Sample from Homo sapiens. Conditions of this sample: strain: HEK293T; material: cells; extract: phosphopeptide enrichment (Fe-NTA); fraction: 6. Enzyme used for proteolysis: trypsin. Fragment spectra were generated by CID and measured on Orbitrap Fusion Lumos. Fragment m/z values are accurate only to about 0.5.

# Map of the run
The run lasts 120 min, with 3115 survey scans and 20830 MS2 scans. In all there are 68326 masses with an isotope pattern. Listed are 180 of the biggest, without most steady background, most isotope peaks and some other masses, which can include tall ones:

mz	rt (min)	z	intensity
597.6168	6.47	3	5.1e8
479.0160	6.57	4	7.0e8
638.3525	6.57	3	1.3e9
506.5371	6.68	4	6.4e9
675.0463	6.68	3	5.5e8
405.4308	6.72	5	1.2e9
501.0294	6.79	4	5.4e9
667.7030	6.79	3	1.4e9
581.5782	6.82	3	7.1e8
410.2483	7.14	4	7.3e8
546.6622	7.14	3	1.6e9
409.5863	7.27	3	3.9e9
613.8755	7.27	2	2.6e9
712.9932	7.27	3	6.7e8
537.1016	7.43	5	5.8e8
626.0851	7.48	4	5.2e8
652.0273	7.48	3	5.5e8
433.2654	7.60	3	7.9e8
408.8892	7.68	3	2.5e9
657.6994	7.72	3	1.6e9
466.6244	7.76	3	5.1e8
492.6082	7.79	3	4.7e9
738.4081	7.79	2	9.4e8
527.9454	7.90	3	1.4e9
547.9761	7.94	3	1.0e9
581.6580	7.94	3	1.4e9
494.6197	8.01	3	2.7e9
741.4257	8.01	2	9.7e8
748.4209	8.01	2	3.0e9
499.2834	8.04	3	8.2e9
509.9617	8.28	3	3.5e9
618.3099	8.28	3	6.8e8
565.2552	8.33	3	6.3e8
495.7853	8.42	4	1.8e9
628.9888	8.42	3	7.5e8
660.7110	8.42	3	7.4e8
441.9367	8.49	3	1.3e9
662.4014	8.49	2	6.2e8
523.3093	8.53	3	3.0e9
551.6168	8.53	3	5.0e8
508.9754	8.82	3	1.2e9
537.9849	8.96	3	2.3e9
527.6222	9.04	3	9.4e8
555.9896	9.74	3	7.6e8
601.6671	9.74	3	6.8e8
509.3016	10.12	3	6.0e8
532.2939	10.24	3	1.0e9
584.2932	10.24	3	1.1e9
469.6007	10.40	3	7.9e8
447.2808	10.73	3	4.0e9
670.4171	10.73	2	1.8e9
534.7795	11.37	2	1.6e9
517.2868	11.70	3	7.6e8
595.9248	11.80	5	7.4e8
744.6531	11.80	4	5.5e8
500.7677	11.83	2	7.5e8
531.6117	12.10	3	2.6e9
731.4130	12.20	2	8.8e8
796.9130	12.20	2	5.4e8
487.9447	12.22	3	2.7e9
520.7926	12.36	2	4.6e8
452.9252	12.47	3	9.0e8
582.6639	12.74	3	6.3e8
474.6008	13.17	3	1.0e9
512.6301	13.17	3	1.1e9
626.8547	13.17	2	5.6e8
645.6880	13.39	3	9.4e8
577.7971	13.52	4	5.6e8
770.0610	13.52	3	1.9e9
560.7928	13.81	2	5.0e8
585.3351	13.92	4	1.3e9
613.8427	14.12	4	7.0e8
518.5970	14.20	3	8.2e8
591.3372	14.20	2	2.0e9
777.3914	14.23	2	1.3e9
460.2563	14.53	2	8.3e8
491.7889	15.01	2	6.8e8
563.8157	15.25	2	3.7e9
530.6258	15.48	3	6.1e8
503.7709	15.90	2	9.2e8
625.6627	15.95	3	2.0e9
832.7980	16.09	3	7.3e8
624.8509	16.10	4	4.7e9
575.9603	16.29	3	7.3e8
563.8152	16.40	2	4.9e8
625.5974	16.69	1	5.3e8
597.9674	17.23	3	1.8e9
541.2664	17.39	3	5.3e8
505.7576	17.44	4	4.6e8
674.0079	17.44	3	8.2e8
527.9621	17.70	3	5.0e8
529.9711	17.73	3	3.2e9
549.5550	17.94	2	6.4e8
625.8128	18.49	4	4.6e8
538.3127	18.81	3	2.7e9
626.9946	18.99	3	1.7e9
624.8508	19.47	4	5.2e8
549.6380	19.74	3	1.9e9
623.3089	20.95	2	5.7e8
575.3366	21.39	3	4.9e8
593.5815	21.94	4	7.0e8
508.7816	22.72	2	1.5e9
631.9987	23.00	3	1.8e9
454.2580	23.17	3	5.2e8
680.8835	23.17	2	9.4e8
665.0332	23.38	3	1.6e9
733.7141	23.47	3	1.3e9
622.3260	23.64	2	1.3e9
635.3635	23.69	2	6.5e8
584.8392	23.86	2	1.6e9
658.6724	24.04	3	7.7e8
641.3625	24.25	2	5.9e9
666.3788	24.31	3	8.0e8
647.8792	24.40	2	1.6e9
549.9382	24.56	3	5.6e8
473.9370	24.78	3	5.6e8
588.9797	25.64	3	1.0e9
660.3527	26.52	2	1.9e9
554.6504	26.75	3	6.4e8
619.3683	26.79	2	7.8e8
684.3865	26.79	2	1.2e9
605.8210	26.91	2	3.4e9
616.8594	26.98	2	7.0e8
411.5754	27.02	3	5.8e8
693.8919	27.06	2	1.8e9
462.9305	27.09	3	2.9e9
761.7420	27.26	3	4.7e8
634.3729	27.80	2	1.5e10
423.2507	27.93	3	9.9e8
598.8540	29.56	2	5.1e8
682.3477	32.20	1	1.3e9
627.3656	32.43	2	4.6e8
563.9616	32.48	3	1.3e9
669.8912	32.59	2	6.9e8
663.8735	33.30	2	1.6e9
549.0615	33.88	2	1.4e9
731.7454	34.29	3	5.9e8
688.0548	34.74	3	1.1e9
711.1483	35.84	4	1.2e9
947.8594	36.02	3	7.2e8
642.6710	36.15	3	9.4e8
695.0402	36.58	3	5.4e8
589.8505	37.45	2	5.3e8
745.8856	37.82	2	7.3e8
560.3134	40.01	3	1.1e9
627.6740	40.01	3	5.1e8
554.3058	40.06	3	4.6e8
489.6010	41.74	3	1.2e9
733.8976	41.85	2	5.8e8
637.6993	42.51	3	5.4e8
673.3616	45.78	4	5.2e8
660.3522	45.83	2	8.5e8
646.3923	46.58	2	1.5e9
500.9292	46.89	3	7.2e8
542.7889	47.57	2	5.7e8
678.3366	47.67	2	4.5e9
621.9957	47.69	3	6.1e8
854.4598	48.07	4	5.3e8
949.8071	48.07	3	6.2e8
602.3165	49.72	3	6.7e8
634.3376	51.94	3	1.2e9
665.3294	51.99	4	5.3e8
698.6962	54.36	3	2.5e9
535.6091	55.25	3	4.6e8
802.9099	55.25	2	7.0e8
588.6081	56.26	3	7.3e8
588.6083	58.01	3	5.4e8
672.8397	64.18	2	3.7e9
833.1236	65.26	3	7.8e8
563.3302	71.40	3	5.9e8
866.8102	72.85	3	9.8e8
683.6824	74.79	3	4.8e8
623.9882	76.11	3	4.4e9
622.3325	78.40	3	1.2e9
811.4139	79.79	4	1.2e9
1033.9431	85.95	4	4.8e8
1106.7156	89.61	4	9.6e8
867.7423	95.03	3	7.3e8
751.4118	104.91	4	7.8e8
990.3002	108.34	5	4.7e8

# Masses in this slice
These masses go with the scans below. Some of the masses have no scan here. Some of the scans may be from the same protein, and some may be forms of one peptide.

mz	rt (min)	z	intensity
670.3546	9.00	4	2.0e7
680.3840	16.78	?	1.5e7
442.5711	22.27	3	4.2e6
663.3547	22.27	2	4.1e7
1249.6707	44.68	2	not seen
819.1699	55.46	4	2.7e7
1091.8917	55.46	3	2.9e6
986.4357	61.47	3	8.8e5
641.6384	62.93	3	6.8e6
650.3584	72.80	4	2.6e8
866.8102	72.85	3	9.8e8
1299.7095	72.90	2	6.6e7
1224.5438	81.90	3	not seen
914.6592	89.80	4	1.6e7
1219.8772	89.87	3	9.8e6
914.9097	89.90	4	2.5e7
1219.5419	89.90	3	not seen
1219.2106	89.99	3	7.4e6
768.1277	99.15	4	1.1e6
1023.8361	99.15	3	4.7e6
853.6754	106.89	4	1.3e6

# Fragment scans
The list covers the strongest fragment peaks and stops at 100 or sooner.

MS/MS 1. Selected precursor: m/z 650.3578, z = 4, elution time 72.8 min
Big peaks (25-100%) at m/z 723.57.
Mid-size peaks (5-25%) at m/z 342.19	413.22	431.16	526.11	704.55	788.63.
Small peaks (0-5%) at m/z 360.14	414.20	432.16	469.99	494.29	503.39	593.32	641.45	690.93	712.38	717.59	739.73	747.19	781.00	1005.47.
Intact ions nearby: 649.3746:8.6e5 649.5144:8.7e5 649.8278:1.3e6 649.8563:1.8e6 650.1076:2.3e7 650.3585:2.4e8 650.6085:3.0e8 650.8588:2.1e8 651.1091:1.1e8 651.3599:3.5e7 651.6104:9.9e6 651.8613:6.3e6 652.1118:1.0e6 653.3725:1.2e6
Matched peaks: 704.55 is y8²⁺ | 788.63 is y10²⁺ | 526.11 is y10³⁺ | 723.57 is y16³⁺ | 747.19 is y17³⁺ | 360.14 is b3 | 431.16 is b4 | 712.38 is b7 | 739.73 is y10-H3PO4²⁺ | 342.19 is b3-H2O | 413.22 is b4-H2O | 414.20 is b4-H2O 13C | 432.16 is b4 13C
Leading candidate: [Acetyl]-SETAPLAPTIPAPAEK[TMT6plex]T[Phospho]PVK[TMT6plex], 0.99

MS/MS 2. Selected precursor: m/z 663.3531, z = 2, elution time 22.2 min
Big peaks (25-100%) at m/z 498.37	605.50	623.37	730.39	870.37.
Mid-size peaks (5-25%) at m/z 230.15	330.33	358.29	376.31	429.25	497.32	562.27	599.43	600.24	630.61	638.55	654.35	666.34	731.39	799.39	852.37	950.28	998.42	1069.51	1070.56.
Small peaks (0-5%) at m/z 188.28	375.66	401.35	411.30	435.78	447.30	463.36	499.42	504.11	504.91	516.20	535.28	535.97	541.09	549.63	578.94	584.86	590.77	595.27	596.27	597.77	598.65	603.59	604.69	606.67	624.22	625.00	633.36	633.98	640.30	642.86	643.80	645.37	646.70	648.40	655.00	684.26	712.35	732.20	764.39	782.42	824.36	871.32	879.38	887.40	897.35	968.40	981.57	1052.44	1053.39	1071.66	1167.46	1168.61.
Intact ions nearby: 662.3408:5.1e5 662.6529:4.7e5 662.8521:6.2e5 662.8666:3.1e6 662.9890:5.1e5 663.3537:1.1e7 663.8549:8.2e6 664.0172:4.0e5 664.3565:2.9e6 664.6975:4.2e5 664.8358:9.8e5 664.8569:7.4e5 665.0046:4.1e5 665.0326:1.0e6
Matched peaks: 376.31 is y1 | 562.27 is y2 | 633.36 is y3 | 730.39 is y4 | 968.40 is y6 | 358.29 is b1 | 429.25 is b2 | 596.27 is b3 | 764.39 is b5 | 799.39 is y5-H3PO4 | 879.38 is y5-H2O | 870.37 is y6-H3PO4 | 435.78 is y6-H3PO4²⁺ | 498.37 is b3-H3PO4 | 595.27 is b4-H3PO4 | 666.34 is b5-H3PO4 | 852.37 is b6-H3PO4 | 330.33 is a1 | 401.35 is a2 | 654.35 is p-H2O²⁺ | 499.42 is b3-H3PO4 13C | 731.39 is y4 13C | 871.32 is y6-H3PO4 13C
Leading candidate: [TMT6plex]-QAS[Phospho]PAWK[TMT6plex], 0.99

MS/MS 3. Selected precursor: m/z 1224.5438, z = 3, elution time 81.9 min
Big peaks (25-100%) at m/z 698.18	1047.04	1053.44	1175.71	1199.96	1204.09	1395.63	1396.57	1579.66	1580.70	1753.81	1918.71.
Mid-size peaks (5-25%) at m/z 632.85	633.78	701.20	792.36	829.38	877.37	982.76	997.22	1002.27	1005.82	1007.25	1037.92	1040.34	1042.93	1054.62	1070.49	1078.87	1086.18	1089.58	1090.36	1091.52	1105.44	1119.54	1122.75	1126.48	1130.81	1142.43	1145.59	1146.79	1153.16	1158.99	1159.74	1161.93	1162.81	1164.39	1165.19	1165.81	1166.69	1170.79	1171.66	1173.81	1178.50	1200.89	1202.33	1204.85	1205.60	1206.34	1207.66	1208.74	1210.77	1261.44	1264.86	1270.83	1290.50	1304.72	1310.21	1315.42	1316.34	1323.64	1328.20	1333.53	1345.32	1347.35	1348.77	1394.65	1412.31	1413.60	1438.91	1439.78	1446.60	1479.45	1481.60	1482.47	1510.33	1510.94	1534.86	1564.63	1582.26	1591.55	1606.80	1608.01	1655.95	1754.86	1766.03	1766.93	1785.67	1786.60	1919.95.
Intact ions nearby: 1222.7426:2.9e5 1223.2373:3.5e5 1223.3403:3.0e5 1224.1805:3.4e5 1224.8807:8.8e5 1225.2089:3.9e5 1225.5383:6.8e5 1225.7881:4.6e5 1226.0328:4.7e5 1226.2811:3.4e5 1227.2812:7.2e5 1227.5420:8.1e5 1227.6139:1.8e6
Matched peaks: 1579.66 is y16 | 1918.71 is y21 | 792.36 is b5 | 1053.44 is b8 | 1207.66 is b10 | 1395.63 is b12 | 1753.81 is b16 | 1047.04 is b21²⁺ | 1323.64 is b28²⁺ | 1534.86 is b32²⁺ | 1481.60 is y16-H3PO4 | 1037.92 is b21-H2O²⁺ | 1178.50 is b24-H2O²⁺ | 1582.26 is b33-H2O²⁺ | 1606.80 is b15 or b34-H3PO4²⁺ | 1054.62 is b8 13C | 1396.57 is b12 13C | 1482.47 is y16-H3PO4 13C | 1580.70 is y16 13C | 1754.86 is b16 13C
Leading candidate: [TMT6plex]-LYQSAGGM[Oxidation]PGGMPGGFPGGGAPPSGGASS[Phospho]GPTIEEVD, 0.50; alternatively [TMT6plex]-LYQSAGGM[Oxidation]PGGMPGGFPGGGAPPS[Phospho]GGASSGPTIEEVD, 0.15; alternatively [TMT6plex]-LYQSAGGM[Oxidation]PGGMPGGFPGGGAPPSGGAS[Phospho]SGPTIEEVD, 0.10; alternatively [TMT6plex]-LYQSAGGM[Oxidation]PGGMPGGFPGGGAPPSGGASSGPT[Phospho]IEEVD, 0.10

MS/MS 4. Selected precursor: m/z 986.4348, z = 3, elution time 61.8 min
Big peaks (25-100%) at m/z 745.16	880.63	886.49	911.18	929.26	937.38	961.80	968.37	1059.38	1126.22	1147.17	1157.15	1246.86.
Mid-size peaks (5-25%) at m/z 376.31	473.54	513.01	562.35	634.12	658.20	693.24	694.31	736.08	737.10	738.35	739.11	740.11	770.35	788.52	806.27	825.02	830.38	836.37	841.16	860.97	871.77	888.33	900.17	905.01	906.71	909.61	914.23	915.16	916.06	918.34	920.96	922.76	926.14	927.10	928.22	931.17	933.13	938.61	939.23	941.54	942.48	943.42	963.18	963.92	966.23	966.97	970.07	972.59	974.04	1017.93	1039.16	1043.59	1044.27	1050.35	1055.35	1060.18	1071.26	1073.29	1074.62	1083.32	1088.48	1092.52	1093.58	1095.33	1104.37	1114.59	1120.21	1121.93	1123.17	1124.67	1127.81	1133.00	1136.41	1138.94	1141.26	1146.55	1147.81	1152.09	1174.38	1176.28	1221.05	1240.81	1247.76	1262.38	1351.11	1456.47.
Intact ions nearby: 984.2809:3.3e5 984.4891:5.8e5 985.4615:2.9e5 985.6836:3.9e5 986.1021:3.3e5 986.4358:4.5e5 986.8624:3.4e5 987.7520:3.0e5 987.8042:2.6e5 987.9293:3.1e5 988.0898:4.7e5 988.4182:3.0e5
Matched peaks: -
Leading candidate: unassigned

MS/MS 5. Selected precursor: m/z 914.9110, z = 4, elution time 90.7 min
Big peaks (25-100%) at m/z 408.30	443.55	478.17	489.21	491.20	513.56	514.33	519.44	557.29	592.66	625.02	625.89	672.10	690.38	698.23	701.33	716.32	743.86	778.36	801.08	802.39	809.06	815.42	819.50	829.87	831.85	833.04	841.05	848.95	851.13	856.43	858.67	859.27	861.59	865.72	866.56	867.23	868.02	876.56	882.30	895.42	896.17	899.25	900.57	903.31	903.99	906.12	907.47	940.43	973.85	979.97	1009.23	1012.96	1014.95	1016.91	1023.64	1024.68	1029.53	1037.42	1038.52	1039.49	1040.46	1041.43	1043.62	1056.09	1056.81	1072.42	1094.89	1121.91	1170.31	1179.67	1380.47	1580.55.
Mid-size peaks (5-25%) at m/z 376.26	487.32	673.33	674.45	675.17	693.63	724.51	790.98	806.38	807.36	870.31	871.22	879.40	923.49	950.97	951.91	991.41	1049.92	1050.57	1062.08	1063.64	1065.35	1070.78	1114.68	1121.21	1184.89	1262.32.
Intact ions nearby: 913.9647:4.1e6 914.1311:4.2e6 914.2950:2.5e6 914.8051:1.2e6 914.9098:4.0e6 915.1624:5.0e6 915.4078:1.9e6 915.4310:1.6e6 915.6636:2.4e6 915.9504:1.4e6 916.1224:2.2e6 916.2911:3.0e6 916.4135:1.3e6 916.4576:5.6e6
Matched peaks: 491.20 is y4 | 802.39 is y7 | 859.27 is y8 | 1037.42 is b8 | 1179.67 is b24²⁺ | 478.17 is a2
Leading candidate: [TMT6plex]-LYQSAGGMPGGMPGGFPGGGAPPSGGAS[Phospho]SGPTIEEVD picked at isotope +1, 0.20; alternatively [TMT6plex]-LYQSAGGMPGGMPGGFPGGGAPPSGGASS[Phospho]GPTIEEVD picked at isotope +1, 0.15; alternatively [TMT6plex]-LYQSAGGMPGGMPGGFPGGGAPPS[Phospho]GGASSGPTIEEVD picked at isotope +1, 0.10; alternatively [TMT6plex]-LY[Phospho]QSAGGMPGGMPGGFPGGGAPPSGGASSGPTIEEVD picked at isotope +1, 0.05

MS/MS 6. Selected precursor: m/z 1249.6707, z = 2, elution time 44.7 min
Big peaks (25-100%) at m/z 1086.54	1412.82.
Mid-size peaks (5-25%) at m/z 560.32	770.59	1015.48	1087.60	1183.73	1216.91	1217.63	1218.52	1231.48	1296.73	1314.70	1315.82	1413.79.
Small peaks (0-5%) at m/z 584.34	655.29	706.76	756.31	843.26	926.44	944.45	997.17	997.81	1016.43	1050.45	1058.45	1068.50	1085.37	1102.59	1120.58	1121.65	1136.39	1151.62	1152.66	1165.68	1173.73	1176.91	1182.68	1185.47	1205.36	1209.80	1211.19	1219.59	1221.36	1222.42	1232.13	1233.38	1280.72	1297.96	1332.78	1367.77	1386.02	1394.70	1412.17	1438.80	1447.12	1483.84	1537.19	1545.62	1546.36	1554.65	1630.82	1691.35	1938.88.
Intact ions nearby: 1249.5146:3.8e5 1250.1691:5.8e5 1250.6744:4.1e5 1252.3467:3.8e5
Matched peaks: 560.32 is y3 | 770.59 is y5 | 1218.52 is y9 | 1412.82 is y11 | 1483.84 is y12 | 655.29 is b5 | 756.31 is b6 | 944.45 is b8 | 1015.48 is b9 | 1086.54 is b10 | 1183.73 is b11 | 1938.88 is b18 | 1120.58 is y9-H3PO4 | 1217.63 is y10-H3PO4 | 1314.70 is y11-H3PO4 | 1068.50 is b10-H2O | 1630.82 is b16-H3PO4 | 1016.43 is b9 13C | 1087.60 is b10 13C | 1219.59 is y9 13C | 1413.79 is y11 13C
Leading candidate: [TMT6plex]-SPAVATSTAAPPPPSS[Phospho]PLPSK[TMT6plex], 0.85; alternatively [TMT6plex]-SPAVATSTAAPPPPS[Phospho]SPLPSK[TMT6plex], 0.15

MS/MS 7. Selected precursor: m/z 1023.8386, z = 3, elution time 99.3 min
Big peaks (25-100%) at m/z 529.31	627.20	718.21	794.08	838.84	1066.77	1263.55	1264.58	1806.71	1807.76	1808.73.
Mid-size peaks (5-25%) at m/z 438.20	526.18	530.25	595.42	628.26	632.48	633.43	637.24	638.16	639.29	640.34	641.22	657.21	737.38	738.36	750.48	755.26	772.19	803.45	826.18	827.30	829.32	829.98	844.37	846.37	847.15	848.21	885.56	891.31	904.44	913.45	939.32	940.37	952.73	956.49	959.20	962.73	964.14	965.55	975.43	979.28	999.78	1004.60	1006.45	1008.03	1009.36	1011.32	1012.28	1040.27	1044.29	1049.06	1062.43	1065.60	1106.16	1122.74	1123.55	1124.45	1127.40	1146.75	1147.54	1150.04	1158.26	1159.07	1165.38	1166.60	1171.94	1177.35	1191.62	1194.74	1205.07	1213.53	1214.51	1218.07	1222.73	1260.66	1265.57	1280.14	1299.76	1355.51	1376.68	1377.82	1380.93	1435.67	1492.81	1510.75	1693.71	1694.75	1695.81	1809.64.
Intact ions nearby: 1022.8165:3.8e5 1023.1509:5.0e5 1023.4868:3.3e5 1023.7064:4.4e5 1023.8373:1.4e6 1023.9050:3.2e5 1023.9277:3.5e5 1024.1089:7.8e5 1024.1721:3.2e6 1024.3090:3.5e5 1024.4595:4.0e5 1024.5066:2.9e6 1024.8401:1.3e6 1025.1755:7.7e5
Matched peaks: 627.20 is y5 | 755.26 is y6 | 826.18 is y7 | 939.32 is y8 | 1166.60 is y10 | 1263.55 is y11 | 632.48 is y11²⁺ | 1376.68 is y12 | 1004.60 is y18²⁺ | 846.37 is b5 | 1062.43 is b7 | 1191.62 is b8 | 1693.71 is b13 | 1806.71 is b14 | 904.44 is b14²⁺ | 952.73 is b15²⁺ | 1122.74 is b18²⁺ | 1158.26 is b19²⁺ | 529.31 is y5-H3PO4 | 657.21 is y6-H3PO4 | 829.32 is b5-NH3 | 940.37 is y9-H3PO4 or y17²⁺ | 628.26 is y5 13C | 827.30 is y7 13C | 1377.82 is y12 13C | 1694.75 is b13 13C
Leading candidate: [TMT6plex]-FQDLLSEENESTALPQVLAQPSTS[Phospho]R, 0.35; alternatively [TMT6plex]-FQDLLSEENESTALPQVLAQPS[Phospho]TSR, 0.35; alternatively [TMT6plex]-FQDLLSEENESTALPQVLAQPST[Phospho]SR, 0.20

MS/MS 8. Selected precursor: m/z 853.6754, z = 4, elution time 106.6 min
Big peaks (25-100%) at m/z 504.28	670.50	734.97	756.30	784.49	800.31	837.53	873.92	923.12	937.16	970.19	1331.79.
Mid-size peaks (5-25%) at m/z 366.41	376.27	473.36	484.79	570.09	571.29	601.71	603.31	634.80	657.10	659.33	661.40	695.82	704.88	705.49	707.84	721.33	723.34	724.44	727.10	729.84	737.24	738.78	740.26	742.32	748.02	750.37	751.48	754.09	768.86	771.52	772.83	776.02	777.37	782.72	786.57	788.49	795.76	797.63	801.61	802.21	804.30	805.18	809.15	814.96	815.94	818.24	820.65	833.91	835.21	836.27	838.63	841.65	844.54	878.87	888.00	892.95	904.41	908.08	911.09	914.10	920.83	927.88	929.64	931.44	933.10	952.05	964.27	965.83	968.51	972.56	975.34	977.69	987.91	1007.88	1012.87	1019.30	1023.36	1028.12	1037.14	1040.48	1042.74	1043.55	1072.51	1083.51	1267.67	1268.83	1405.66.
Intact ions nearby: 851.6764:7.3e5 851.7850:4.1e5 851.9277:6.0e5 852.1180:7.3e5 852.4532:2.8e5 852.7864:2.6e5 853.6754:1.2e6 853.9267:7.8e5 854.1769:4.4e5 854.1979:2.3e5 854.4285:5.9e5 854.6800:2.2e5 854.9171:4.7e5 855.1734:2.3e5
Matched peaks: 376.27 is y1 | 504.28 is y2 | 603.31 is y3 | 750.37 is y4 | 923.12 is y13²⁺ | 972.56 is y14²⁺ | 1037.14 is y15²⁺ | 1072.51 is y16²⁺ | 742.32 is b5 | 968.51 is b7 | 484.79 is b7²⁺ | 1083.51 is b8 | 670.50 is b11²⁺ | 734.97 is b12²⁺ | 784.49 is b13²⁺ | 970.19 is b16²⁺ | 1267.67 is b21²⁺ | 1331.79 is b22²⁺ | 800.31 is y12-H3PO4²⁺ | 1023.36 is y16-H3PO4²⁺ | 837.53 is b6-H2O | 838.63 is b6-H2O 13C
Leading candidate: [TMT6plex]-LLDGNLLDGQAEVFGS[Phospho]DDDHIQFVQK[TMT6plex], 0.99

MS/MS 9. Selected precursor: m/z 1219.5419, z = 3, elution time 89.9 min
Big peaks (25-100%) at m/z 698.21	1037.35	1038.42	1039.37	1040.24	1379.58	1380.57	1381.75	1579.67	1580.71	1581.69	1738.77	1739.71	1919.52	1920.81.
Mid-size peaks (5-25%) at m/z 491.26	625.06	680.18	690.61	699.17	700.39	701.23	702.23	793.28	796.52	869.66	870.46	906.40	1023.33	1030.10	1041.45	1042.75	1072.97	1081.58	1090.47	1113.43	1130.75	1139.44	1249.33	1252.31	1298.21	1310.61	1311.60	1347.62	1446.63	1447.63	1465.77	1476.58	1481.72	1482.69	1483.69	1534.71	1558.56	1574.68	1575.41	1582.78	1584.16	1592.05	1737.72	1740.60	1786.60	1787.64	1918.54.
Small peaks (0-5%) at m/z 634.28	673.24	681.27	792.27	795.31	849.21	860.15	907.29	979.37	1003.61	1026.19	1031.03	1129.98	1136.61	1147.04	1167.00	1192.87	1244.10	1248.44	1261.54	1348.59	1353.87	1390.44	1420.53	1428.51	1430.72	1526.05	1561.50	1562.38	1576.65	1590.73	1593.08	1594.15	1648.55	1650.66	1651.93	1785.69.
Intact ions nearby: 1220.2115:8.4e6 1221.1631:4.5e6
Matched peaks: 491.26 is y4 | 1026.19 is y9 | 1113.43 is y10 | 1482.69 is y15 | 1579.67 is y16 | 1650.66 is y17 | 1918.54 is y21 | 634.28 is b3 | 792.27 is b5 | 906.40 is b7 | 1037.35 is b8 | 1248.44 is b11 | 1379.58 is b12 | 1476.58 is b13 | 1590.73 is b15 | 1737.72 is b16 | 869.66 is b16²⁺ | 1003.61 is b20²⁺ | 1481.72 is y16-H3PO4 | 1561.50 is y16-H2O | 1030.10 is b21-H2O²⁺ | 1534.71 is b33-H3PO4²⁺ | 907.29 is b7 13C | 1038.42 is b8 13C | 1483.69 is y15 13C | 1562.38 is y16-H2O 13C
Leading candidate: [TMT6plex]-LYQSAGGMPGGMPGGFPGGGAPPSGGASS[Phospho]GPTIEEVD picked at isotope +1, 0.35; alternatively [TMT6plex]-LYQSAGGMPGGMPGGFPGGGAPPSGGAS[Phospho]SGPTIEEVD picked at isotope +1, 0.20; alternatively [TMT6plex]-LYQSAGGMPGGMPGGFPGGGAPPSGGASSGPT[Phospho]IEEVD picked at isotope +1, 0.20; alternatively [TMT6plex]-LYQSAGGMPGGMPGGFPGGGAPPS[Phospho]GGASSGPTIEEVD picked at isotope +1, 0.05

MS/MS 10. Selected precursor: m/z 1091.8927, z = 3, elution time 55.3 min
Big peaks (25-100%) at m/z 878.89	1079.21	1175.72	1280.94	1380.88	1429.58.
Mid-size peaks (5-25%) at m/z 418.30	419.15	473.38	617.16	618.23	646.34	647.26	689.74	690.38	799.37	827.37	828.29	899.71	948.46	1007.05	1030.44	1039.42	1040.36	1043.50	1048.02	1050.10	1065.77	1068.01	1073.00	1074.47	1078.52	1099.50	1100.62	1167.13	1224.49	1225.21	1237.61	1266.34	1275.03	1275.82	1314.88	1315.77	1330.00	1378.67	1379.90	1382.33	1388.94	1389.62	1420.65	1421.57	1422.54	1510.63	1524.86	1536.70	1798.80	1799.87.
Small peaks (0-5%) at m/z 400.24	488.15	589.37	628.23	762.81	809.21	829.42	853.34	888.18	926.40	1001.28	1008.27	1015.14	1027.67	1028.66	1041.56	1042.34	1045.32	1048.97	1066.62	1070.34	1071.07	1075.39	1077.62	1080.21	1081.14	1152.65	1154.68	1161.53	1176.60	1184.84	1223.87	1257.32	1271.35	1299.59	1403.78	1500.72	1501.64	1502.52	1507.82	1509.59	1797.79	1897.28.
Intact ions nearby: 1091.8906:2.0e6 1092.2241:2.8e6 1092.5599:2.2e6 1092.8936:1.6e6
Matched peaks: 418.30 is y4 | 646.34 is y6 | 1099.50 is y11 | 1420.65 is y14 | 1798.80 is y18 | 1175.72 is y21²⁺ | 1280.94 is y23²⁺ | 488.15 is b3 | 617.16 is b4 | 827.37 is b6 | 1378.67 is b9 | 690.38 is b9²⁺ | 1257.32 is b21²⁺ | 400.24 is y4-H2O | 628.23 is y6-H2O | 1797.79 is y19-H3PO4 | 878.89 is b14-H3PO4²⁺ | 1039.42 is b17-H3PO4²⁺ | 1079.21 is b17-H2O²⁺ | 1379.90 is b24-H3PO4²⁺ | 899.71 is y18²⁺ or y19-H3PO4²⁺ | 618.23 is b4 13C | 647.26 is y6 13C | 828.29 is b6 13C | 1421.57 is y14 13C | 1799.87 is y18 13C
Leading candidate: [TMT6plex]-NSGEPLPPK[TMT6plex]PGPGS[Phospho]PSHPGALDLDGVSR, 0.95

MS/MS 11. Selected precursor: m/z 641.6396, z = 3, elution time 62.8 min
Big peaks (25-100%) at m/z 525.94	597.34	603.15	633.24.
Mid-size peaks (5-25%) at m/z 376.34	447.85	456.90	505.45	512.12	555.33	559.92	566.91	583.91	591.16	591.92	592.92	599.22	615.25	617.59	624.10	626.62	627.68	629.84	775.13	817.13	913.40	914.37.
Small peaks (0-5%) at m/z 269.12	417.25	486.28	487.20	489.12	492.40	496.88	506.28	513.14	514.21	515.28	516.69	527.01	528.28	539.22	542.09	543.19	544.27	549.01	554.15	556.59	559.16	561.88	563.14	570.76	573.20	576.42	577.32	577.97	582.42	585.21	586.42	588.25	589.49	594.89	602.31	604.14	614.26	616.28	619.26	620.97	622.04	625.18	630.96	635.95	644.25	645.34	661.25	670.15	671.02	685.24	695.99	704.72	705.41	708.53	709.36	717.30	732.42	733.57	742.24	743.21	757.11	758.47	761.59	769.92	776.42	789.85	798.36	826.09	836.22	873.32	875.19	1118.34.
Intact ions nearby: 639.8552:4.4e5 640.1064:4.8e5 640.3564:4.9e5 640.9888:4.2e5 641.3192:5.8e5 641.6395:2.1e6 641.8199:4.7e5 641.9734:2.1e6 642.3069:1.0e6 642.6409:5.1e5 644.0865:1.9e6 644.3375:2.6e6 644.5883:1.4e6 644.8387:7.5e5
Matched peaks: 417.25 is y3 | 742.24 is y6 | 873.32 is y7 | 798.36 is b6 | 913.40 is b7 | 525.94 is b8²⁺ | 591.16 is b9²⁺ | 626.62 is b10²⁺ | 486.28 is y4-H3PO4 | 573.20 is y5-H3PO4 | 644.25 is y6-H3PO4 | 599.22 is y11-H3PO4²⁺ | 761.59 is b13-H3PO4²⁺ | 826.09 is b14-H3PO4²⁺ | 645.34 is y6-H3PO4 13C | 743.21 is y6 13C | 914.37 is b7 13C
Leading candidate: [TMT6plex]-MGPLGLDHMASS[Phospho]IER, 0.60; alternatively [TMT6plex]-MGPLGLDHMAS[Phospho]SIER, 0.35

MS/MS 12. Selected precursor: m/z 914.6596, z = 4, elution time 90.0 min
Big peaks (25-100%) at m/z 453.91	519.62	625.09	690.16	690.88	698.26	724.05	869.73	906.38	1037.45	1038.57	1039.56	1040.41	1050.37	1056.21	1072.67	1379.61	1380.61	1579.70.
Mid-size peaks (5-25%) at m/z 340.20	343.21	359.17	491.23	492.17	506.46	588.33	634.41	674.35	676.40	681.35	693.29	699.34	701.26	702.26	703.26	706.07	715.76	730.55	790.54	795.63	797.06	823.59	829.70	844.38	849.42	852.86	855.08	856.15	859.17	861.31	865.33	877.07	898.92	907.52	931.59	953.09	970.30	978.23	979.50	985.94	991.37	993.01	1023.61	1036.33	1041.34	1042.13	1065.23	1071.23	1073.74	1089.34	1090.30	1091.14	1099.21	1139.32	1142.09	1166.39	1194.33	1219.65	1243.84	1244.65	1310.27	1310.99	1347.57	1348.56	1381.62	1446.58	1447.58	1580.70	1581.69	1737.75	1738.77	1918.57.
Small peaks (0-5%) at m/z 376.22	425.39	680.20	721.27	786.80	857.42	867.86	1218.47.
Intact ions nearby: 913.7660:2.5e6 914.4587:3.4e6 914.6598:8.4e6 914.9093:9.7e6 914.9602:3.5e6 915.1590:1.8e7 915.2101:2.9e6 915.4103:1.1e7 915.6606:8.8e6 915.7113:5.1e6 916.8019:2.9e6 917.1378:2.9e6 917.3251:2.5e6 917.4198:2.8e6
Matched peaks: 491.23 is y4 | 859.17 is y8 | 1579.70 is y16 | 1918.57 is y21 | 343.21 is b1 | 506.46 is b2 | 634.41 is b3 | 721.27 is b4 | 849.42 is b6 | 906.38 is b7 | 453.91 is b7²⁺ | 1037.45 is b8 | 625.09 is b11²⁺ | 1379.61 is b12 | 1737.75 is b16 | 1166.39 is y11-H2O | 492.17 is y4 13C | 907.52 is b7 13C | 1038.57 is b8 13C | 1380.61 is b12 13C | 1580.70 is y16 13C
Leading candidate: [TMT6plex]-LYQSAGGMPGGMPGGFPGGGAPPSGGASS[Phospho]GPTIEEVD, 0.35; alternatively [TMT6plex]-LYQSAGGMPGGMPGGFPGGGAPPSGGAS[Phospho]SGPTIEEVD, 0.25; alternatively [TMT6plex]-LYQSAGGMPGGMPGGFPGGGAPPS[Phospho]GGASSGPTIEEVD, 0.20; alternatively [TMT6plex]-LYQSAGGMPGGMPGGFPGGGAPPSGGASSGPT[Phospho]IEEVD, 0.10

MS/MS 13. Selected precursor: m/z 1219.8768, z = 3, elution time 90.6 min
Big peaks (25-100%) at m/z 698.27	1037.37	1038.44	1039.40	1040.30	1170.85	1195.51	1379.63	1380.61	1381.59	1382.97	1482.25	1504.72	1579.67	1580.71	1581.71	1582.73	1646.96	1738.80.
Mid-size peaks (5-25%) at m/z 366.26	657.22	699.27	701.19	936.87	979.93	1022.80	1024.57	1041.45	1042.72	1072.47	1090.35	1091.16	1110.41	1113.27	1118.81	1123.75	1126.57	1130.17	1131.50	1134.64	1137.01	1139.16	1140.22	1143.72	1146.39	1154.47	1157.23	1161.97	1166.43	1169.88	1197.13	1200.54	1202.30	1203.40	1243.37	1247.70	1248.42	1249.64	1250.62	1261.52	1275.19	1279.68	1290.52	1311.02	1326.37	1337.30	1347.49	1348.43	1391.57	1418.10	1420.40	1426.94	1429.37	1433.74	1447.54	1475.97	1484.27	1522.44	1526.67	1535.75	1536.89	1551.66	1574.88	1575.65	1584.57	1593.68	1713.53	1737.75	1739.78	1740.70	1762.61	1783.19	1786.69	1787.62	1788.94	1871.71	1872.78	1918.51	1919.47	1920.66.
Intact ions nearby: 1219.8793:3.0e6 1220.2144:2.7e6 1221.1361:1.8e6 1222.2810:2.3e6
Matched peaks: 1113.27 is y10 | 1579.67 is y16 | 1037.37 is b8 | 1134.64 is b9 | 1248.42 is b11 | 1379.63 is b12 | 1737.75 is b16 | 1475.97 is b31²⁺ | 1526.67 is b32²⁺ | 1166.43 is y11-H2O | 1200.54 is y13-H3PO4 | 1170.85 is b24-H2O²⁺ | 1380.61 is b12 13C
Leading candidate: [TMT6plex]-LYQSAGGMPGGMPGGFPGGGAPPSGGASS[Phospho]GPTIEEVD picked at isotope +2, 0.40; alternatively [TMT6plex]-LYQSAGGMPGGMPGGFPGGGAPPSGGAS[Phospho]SGPTIEEVD picked at isotope +2, 0.30; alternatively [TMT6plex]-LYQSAGGMPGGMPGGFPGGGAPPS[Phospho]GGASSGPTIEEVD picked at isotope +2, 0.05; alternatively [TMT6plex]-LYQSAGGMPGGMPGGFPGGGAPPSGGASSGPT[Phospho]IEEVD picked at isotope +2, 0.05

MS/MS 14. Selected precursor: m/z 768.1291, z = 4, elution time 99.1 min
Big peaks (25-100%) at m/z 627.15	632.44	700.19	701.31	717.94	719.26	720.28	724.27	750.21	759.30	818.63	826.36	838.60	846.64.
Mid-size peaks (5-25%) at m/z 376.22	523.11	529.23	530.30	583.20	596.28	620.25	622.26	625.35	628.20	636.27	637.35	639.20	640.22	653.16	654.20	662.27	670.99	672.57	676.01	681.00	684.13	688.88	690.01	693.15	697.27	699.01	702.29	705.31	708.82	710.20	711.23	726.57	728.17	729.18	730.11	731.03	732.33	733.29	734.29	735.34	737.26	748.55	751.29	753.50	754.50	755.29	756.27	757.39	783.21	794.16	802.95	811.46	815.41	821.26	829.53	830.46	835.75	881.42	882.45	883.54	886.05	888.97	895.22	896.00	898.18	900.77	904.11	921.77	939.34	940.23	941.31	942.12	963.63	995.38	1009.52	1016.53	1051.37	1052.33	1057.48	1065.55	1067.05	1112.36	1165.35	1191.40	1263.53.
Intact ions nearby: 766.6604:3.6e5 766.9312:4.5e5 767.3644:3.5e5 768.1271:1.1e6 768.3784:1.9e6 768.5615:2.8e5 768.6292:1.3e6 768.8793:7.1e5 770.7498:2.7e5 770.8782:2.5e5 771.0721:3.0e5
Matched peaks: 627.15 is y5 | 826.36 is y7 | 939.34 is y8 | 1263.53 is y11 | 632.44 is y11²⁺ | 688.88 is y12²⁺ | 724.27 is y13²⁺ | 818.63 is y15²⁺ | 940.23 is y17²⁺ | 620.25 is b3 | 733.29 is b4 | 846.64 is b5 | 717.94 is b10²⁺ | 904.11 is b14²⁺ | 529.23 is y5-H3PO4 | 737.26 is y6-H2O | 829.53 is b5-NH3 | 802.95 is b12-H2O²⁺ | 838.60 is b13-H2O²⁺ | 628.20 is y5 13C | 734.29 is b4 13C | 830.46 is b5-NH3 13C
Leading candidate: [TMT6plex]-FQDLLSEENESTALPQVLAQPSTS[Phospho]R, 0.40; alternatively [TMT6plex]-FQDLLSEENESTALPQVLAQPS[Phospho]TSR, 0.40; alternatively [TMT6plex]-FQDLLSEENESTALPQVLAQPST[Phospho]SR, 0.15

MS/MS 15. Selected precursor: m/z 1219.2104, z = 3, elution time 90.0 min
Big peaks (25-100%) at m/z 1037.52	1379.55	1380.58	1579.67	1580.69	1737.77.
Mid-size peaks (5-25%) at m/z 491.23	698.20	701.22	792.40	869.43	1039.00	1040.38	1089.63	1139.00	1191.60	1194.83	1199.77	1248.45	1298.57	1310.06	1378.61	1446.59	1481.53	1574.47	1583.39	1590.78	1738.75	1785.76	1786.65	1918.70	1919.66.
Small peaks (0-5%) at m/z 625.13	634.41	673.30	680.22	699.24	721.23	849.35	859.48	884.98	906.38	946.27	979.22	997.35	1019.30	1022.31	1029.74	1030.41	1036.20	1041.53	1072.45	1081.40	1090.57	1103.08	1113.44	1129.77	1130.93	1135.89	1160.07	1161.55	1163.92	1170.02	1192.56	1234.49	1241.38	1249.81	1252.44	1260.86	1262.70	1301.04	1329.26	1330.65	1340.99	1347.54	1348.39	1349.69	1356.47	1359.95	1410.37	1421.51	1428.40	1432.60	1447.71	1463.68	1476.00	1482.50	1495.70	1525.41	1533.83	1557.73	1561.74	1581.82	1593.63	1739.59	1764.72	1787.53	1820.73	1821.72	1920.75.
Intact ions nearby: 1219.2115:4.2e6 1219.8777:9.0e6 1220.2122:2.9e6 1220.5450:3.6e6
Matched peaks: 491.23 is y4 | 859.48 is y8 | 1113.44 is y10 | 1241.38 is y12 | 1298.57 is y13 | 1579.67 is y16 | 1764.72 is y19 | 1918.70 is y21 | 634.41 is b3 | 792.40 is b5 | 849.35 is b6 | 906.38 is b7 | 1037.52 is b8 | 1191.60 is b10 | 1379.55 is b12 | 1533.83 is b14 | 1590.78 is b15 | 1737.77 is b16 | 869.43 is b16²⁺ | 1039.00 is b21²⁺ | 1583.39 is b33²⁺ | 1481.53 is y16-H3PO4 | 1820.73 is y21-H3PO4 | 1378.61 is b30-H3PO4²⁺ | 1574.47 is b33-H2O²⁺ | 1192.56 is b10 13C | 1380.58 is b12 13C | 1580.69 is y16 13C | 1738.75 is b16 13C | 1919.66 is y21 13C
Leading candidate: [TMT6plex]-LYQSAGGMPGGMPGGFPGGGAPPSGGAS[Phospho]SGPTIEEVD, 0.45; alternatively [TMT6plex]-LYQSAGGMPGGMPGGFPGGGAPPSGGASS[Phospho]GPTIEEVD, 0.40; alternatively [TMT6plex]-LYQSAGGMPGGMPGGFPGGGAPPS[Phospho]GGASSGPTIEEVD, 0.10

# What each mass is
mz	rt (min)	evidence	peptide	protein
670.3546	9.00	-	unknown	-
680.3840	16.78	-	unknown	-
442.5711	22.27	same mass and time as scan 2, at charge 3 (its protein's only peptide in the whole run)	[TMT6plex]-QAS[Phospho]PAWK[TMT6plex]	MEA1 (rests on one peptide)
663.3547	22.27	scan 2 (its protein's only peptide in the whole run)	[TMT6plex]-QAS[Phospho]PAWK[TMT6plex]	MEA1 (rests on one peptide)
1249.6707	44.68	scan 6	[TMT6plex]-SPAVATSTAAPPPPSS[Phospho]PLPSK[TMT6plex] (site uncertain)	UBAP2L
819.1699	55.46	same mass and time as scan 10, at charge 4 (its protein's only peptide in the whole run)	[TMT6plex]-NSGEPLPPK[TMT6plex]PGPGS[Phospho]PSHPGALDLDGVSR	SH3PXD2B (rests on one peptide)
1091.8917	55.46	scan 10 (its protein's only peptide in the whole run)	[TMT6plex]-NSGEPLPPK[TMT6plex]PGPGS[Phospho]PSHPGALDLDGVSR	SH3PXD2B (rests on one peptide)
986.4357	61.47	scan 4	unknown	-
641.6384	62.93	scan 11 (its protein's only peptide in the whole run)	[TMT6plex]-MGPLGLDHMASS[Phospho]IER (site uncertain)	HNRNPM (rests on one peptide)
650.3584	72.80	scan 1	[Acetyl]-SETAPLAPTIPAPAEK[TMT6plex]T[Phospho]PVK[TMT6plex]	H1-3
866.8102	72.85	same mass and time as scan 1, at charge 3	[Acetyl]-SETAPLAPTIPAPAEK[TMT6plex]T[Phospho]PVK[TMT6plex]	H1-3
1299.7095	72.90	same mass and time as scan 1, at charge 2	[Acetyl]-SETAPLAPTIPAPAEK[TMT6plex]T[Phospho]PVK[TMT6plex]	H1-3
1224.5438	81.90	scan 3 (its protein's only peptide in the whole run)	[TMT6plex]-LYQSAGGM[Oxidation]PGGMPGGFPGGGAPPSGGASS[Phospho]GPTIEEVD (site uncertain)	HSPA8 (rests on one peptide)
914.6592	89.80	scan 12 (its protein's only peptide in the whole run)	[TMT6plex]-LYQSAGGMPGGMPGGFPGGGAPPSGGASS[Phospho]GPTIEEVD (site uncertain)	HSPA8 (rests on one peptide)
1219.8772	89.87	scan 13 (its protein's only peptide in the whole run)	[TMT6plex]-LYQSAGGMPGGMPGGFPGGGAPPSGGASS[Phospho]GPTIEEVD picked at isotope +2 (site uncertain)	HSPA8 (rests on one peptide)
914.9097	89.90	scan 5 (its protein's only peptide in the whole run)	[TMT6plex]-LYQSAGGMPGGMPGGFPGGGAPPSGGAS[Phospho]SGPTIEEVD picked at isotope +1 (only a guess)	HSPA8, if the peptide is right (rests on one peptide)
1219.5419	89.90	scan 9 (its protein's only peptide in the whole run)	[TMT6plex]-LYQSAGGMPGGMPGGFPGGGAPPSGGASS[Phospho]GPTIEEVD picked at isotope +1 (site uncertain)	HSPA8 (rests on one peptide)
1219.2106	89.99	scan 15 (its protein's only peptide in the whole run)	[TMT6plex]-LYQSAGGMPGGMPGGFPGGGAPPSGGAS[Phospho]SGPTIEEVD (site uncertain)	HSPA8 (rests on one peptide)
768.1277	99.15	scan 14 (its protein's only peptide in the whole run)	[TMT6plex]-FQDLLSEENESTALPQVLAQPSTS[Phospho]R (site uncertain)	CHEK2 (rests on one peptide)
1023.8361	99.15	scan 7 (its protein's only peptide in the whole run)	[TMT6plex]-FQDLLSEENESTALPQVLAQPSTS[Phospho]R (site uncertain)	CHEK2 (rests on one peptide)
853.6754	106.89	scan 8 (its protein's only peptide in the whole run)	[TMT6plex]-LLDGNLLDGQAEVFGS[Phospho]DDDHIQFVQK[TMT6plex]	IVNS1ABP (rests on one peptide)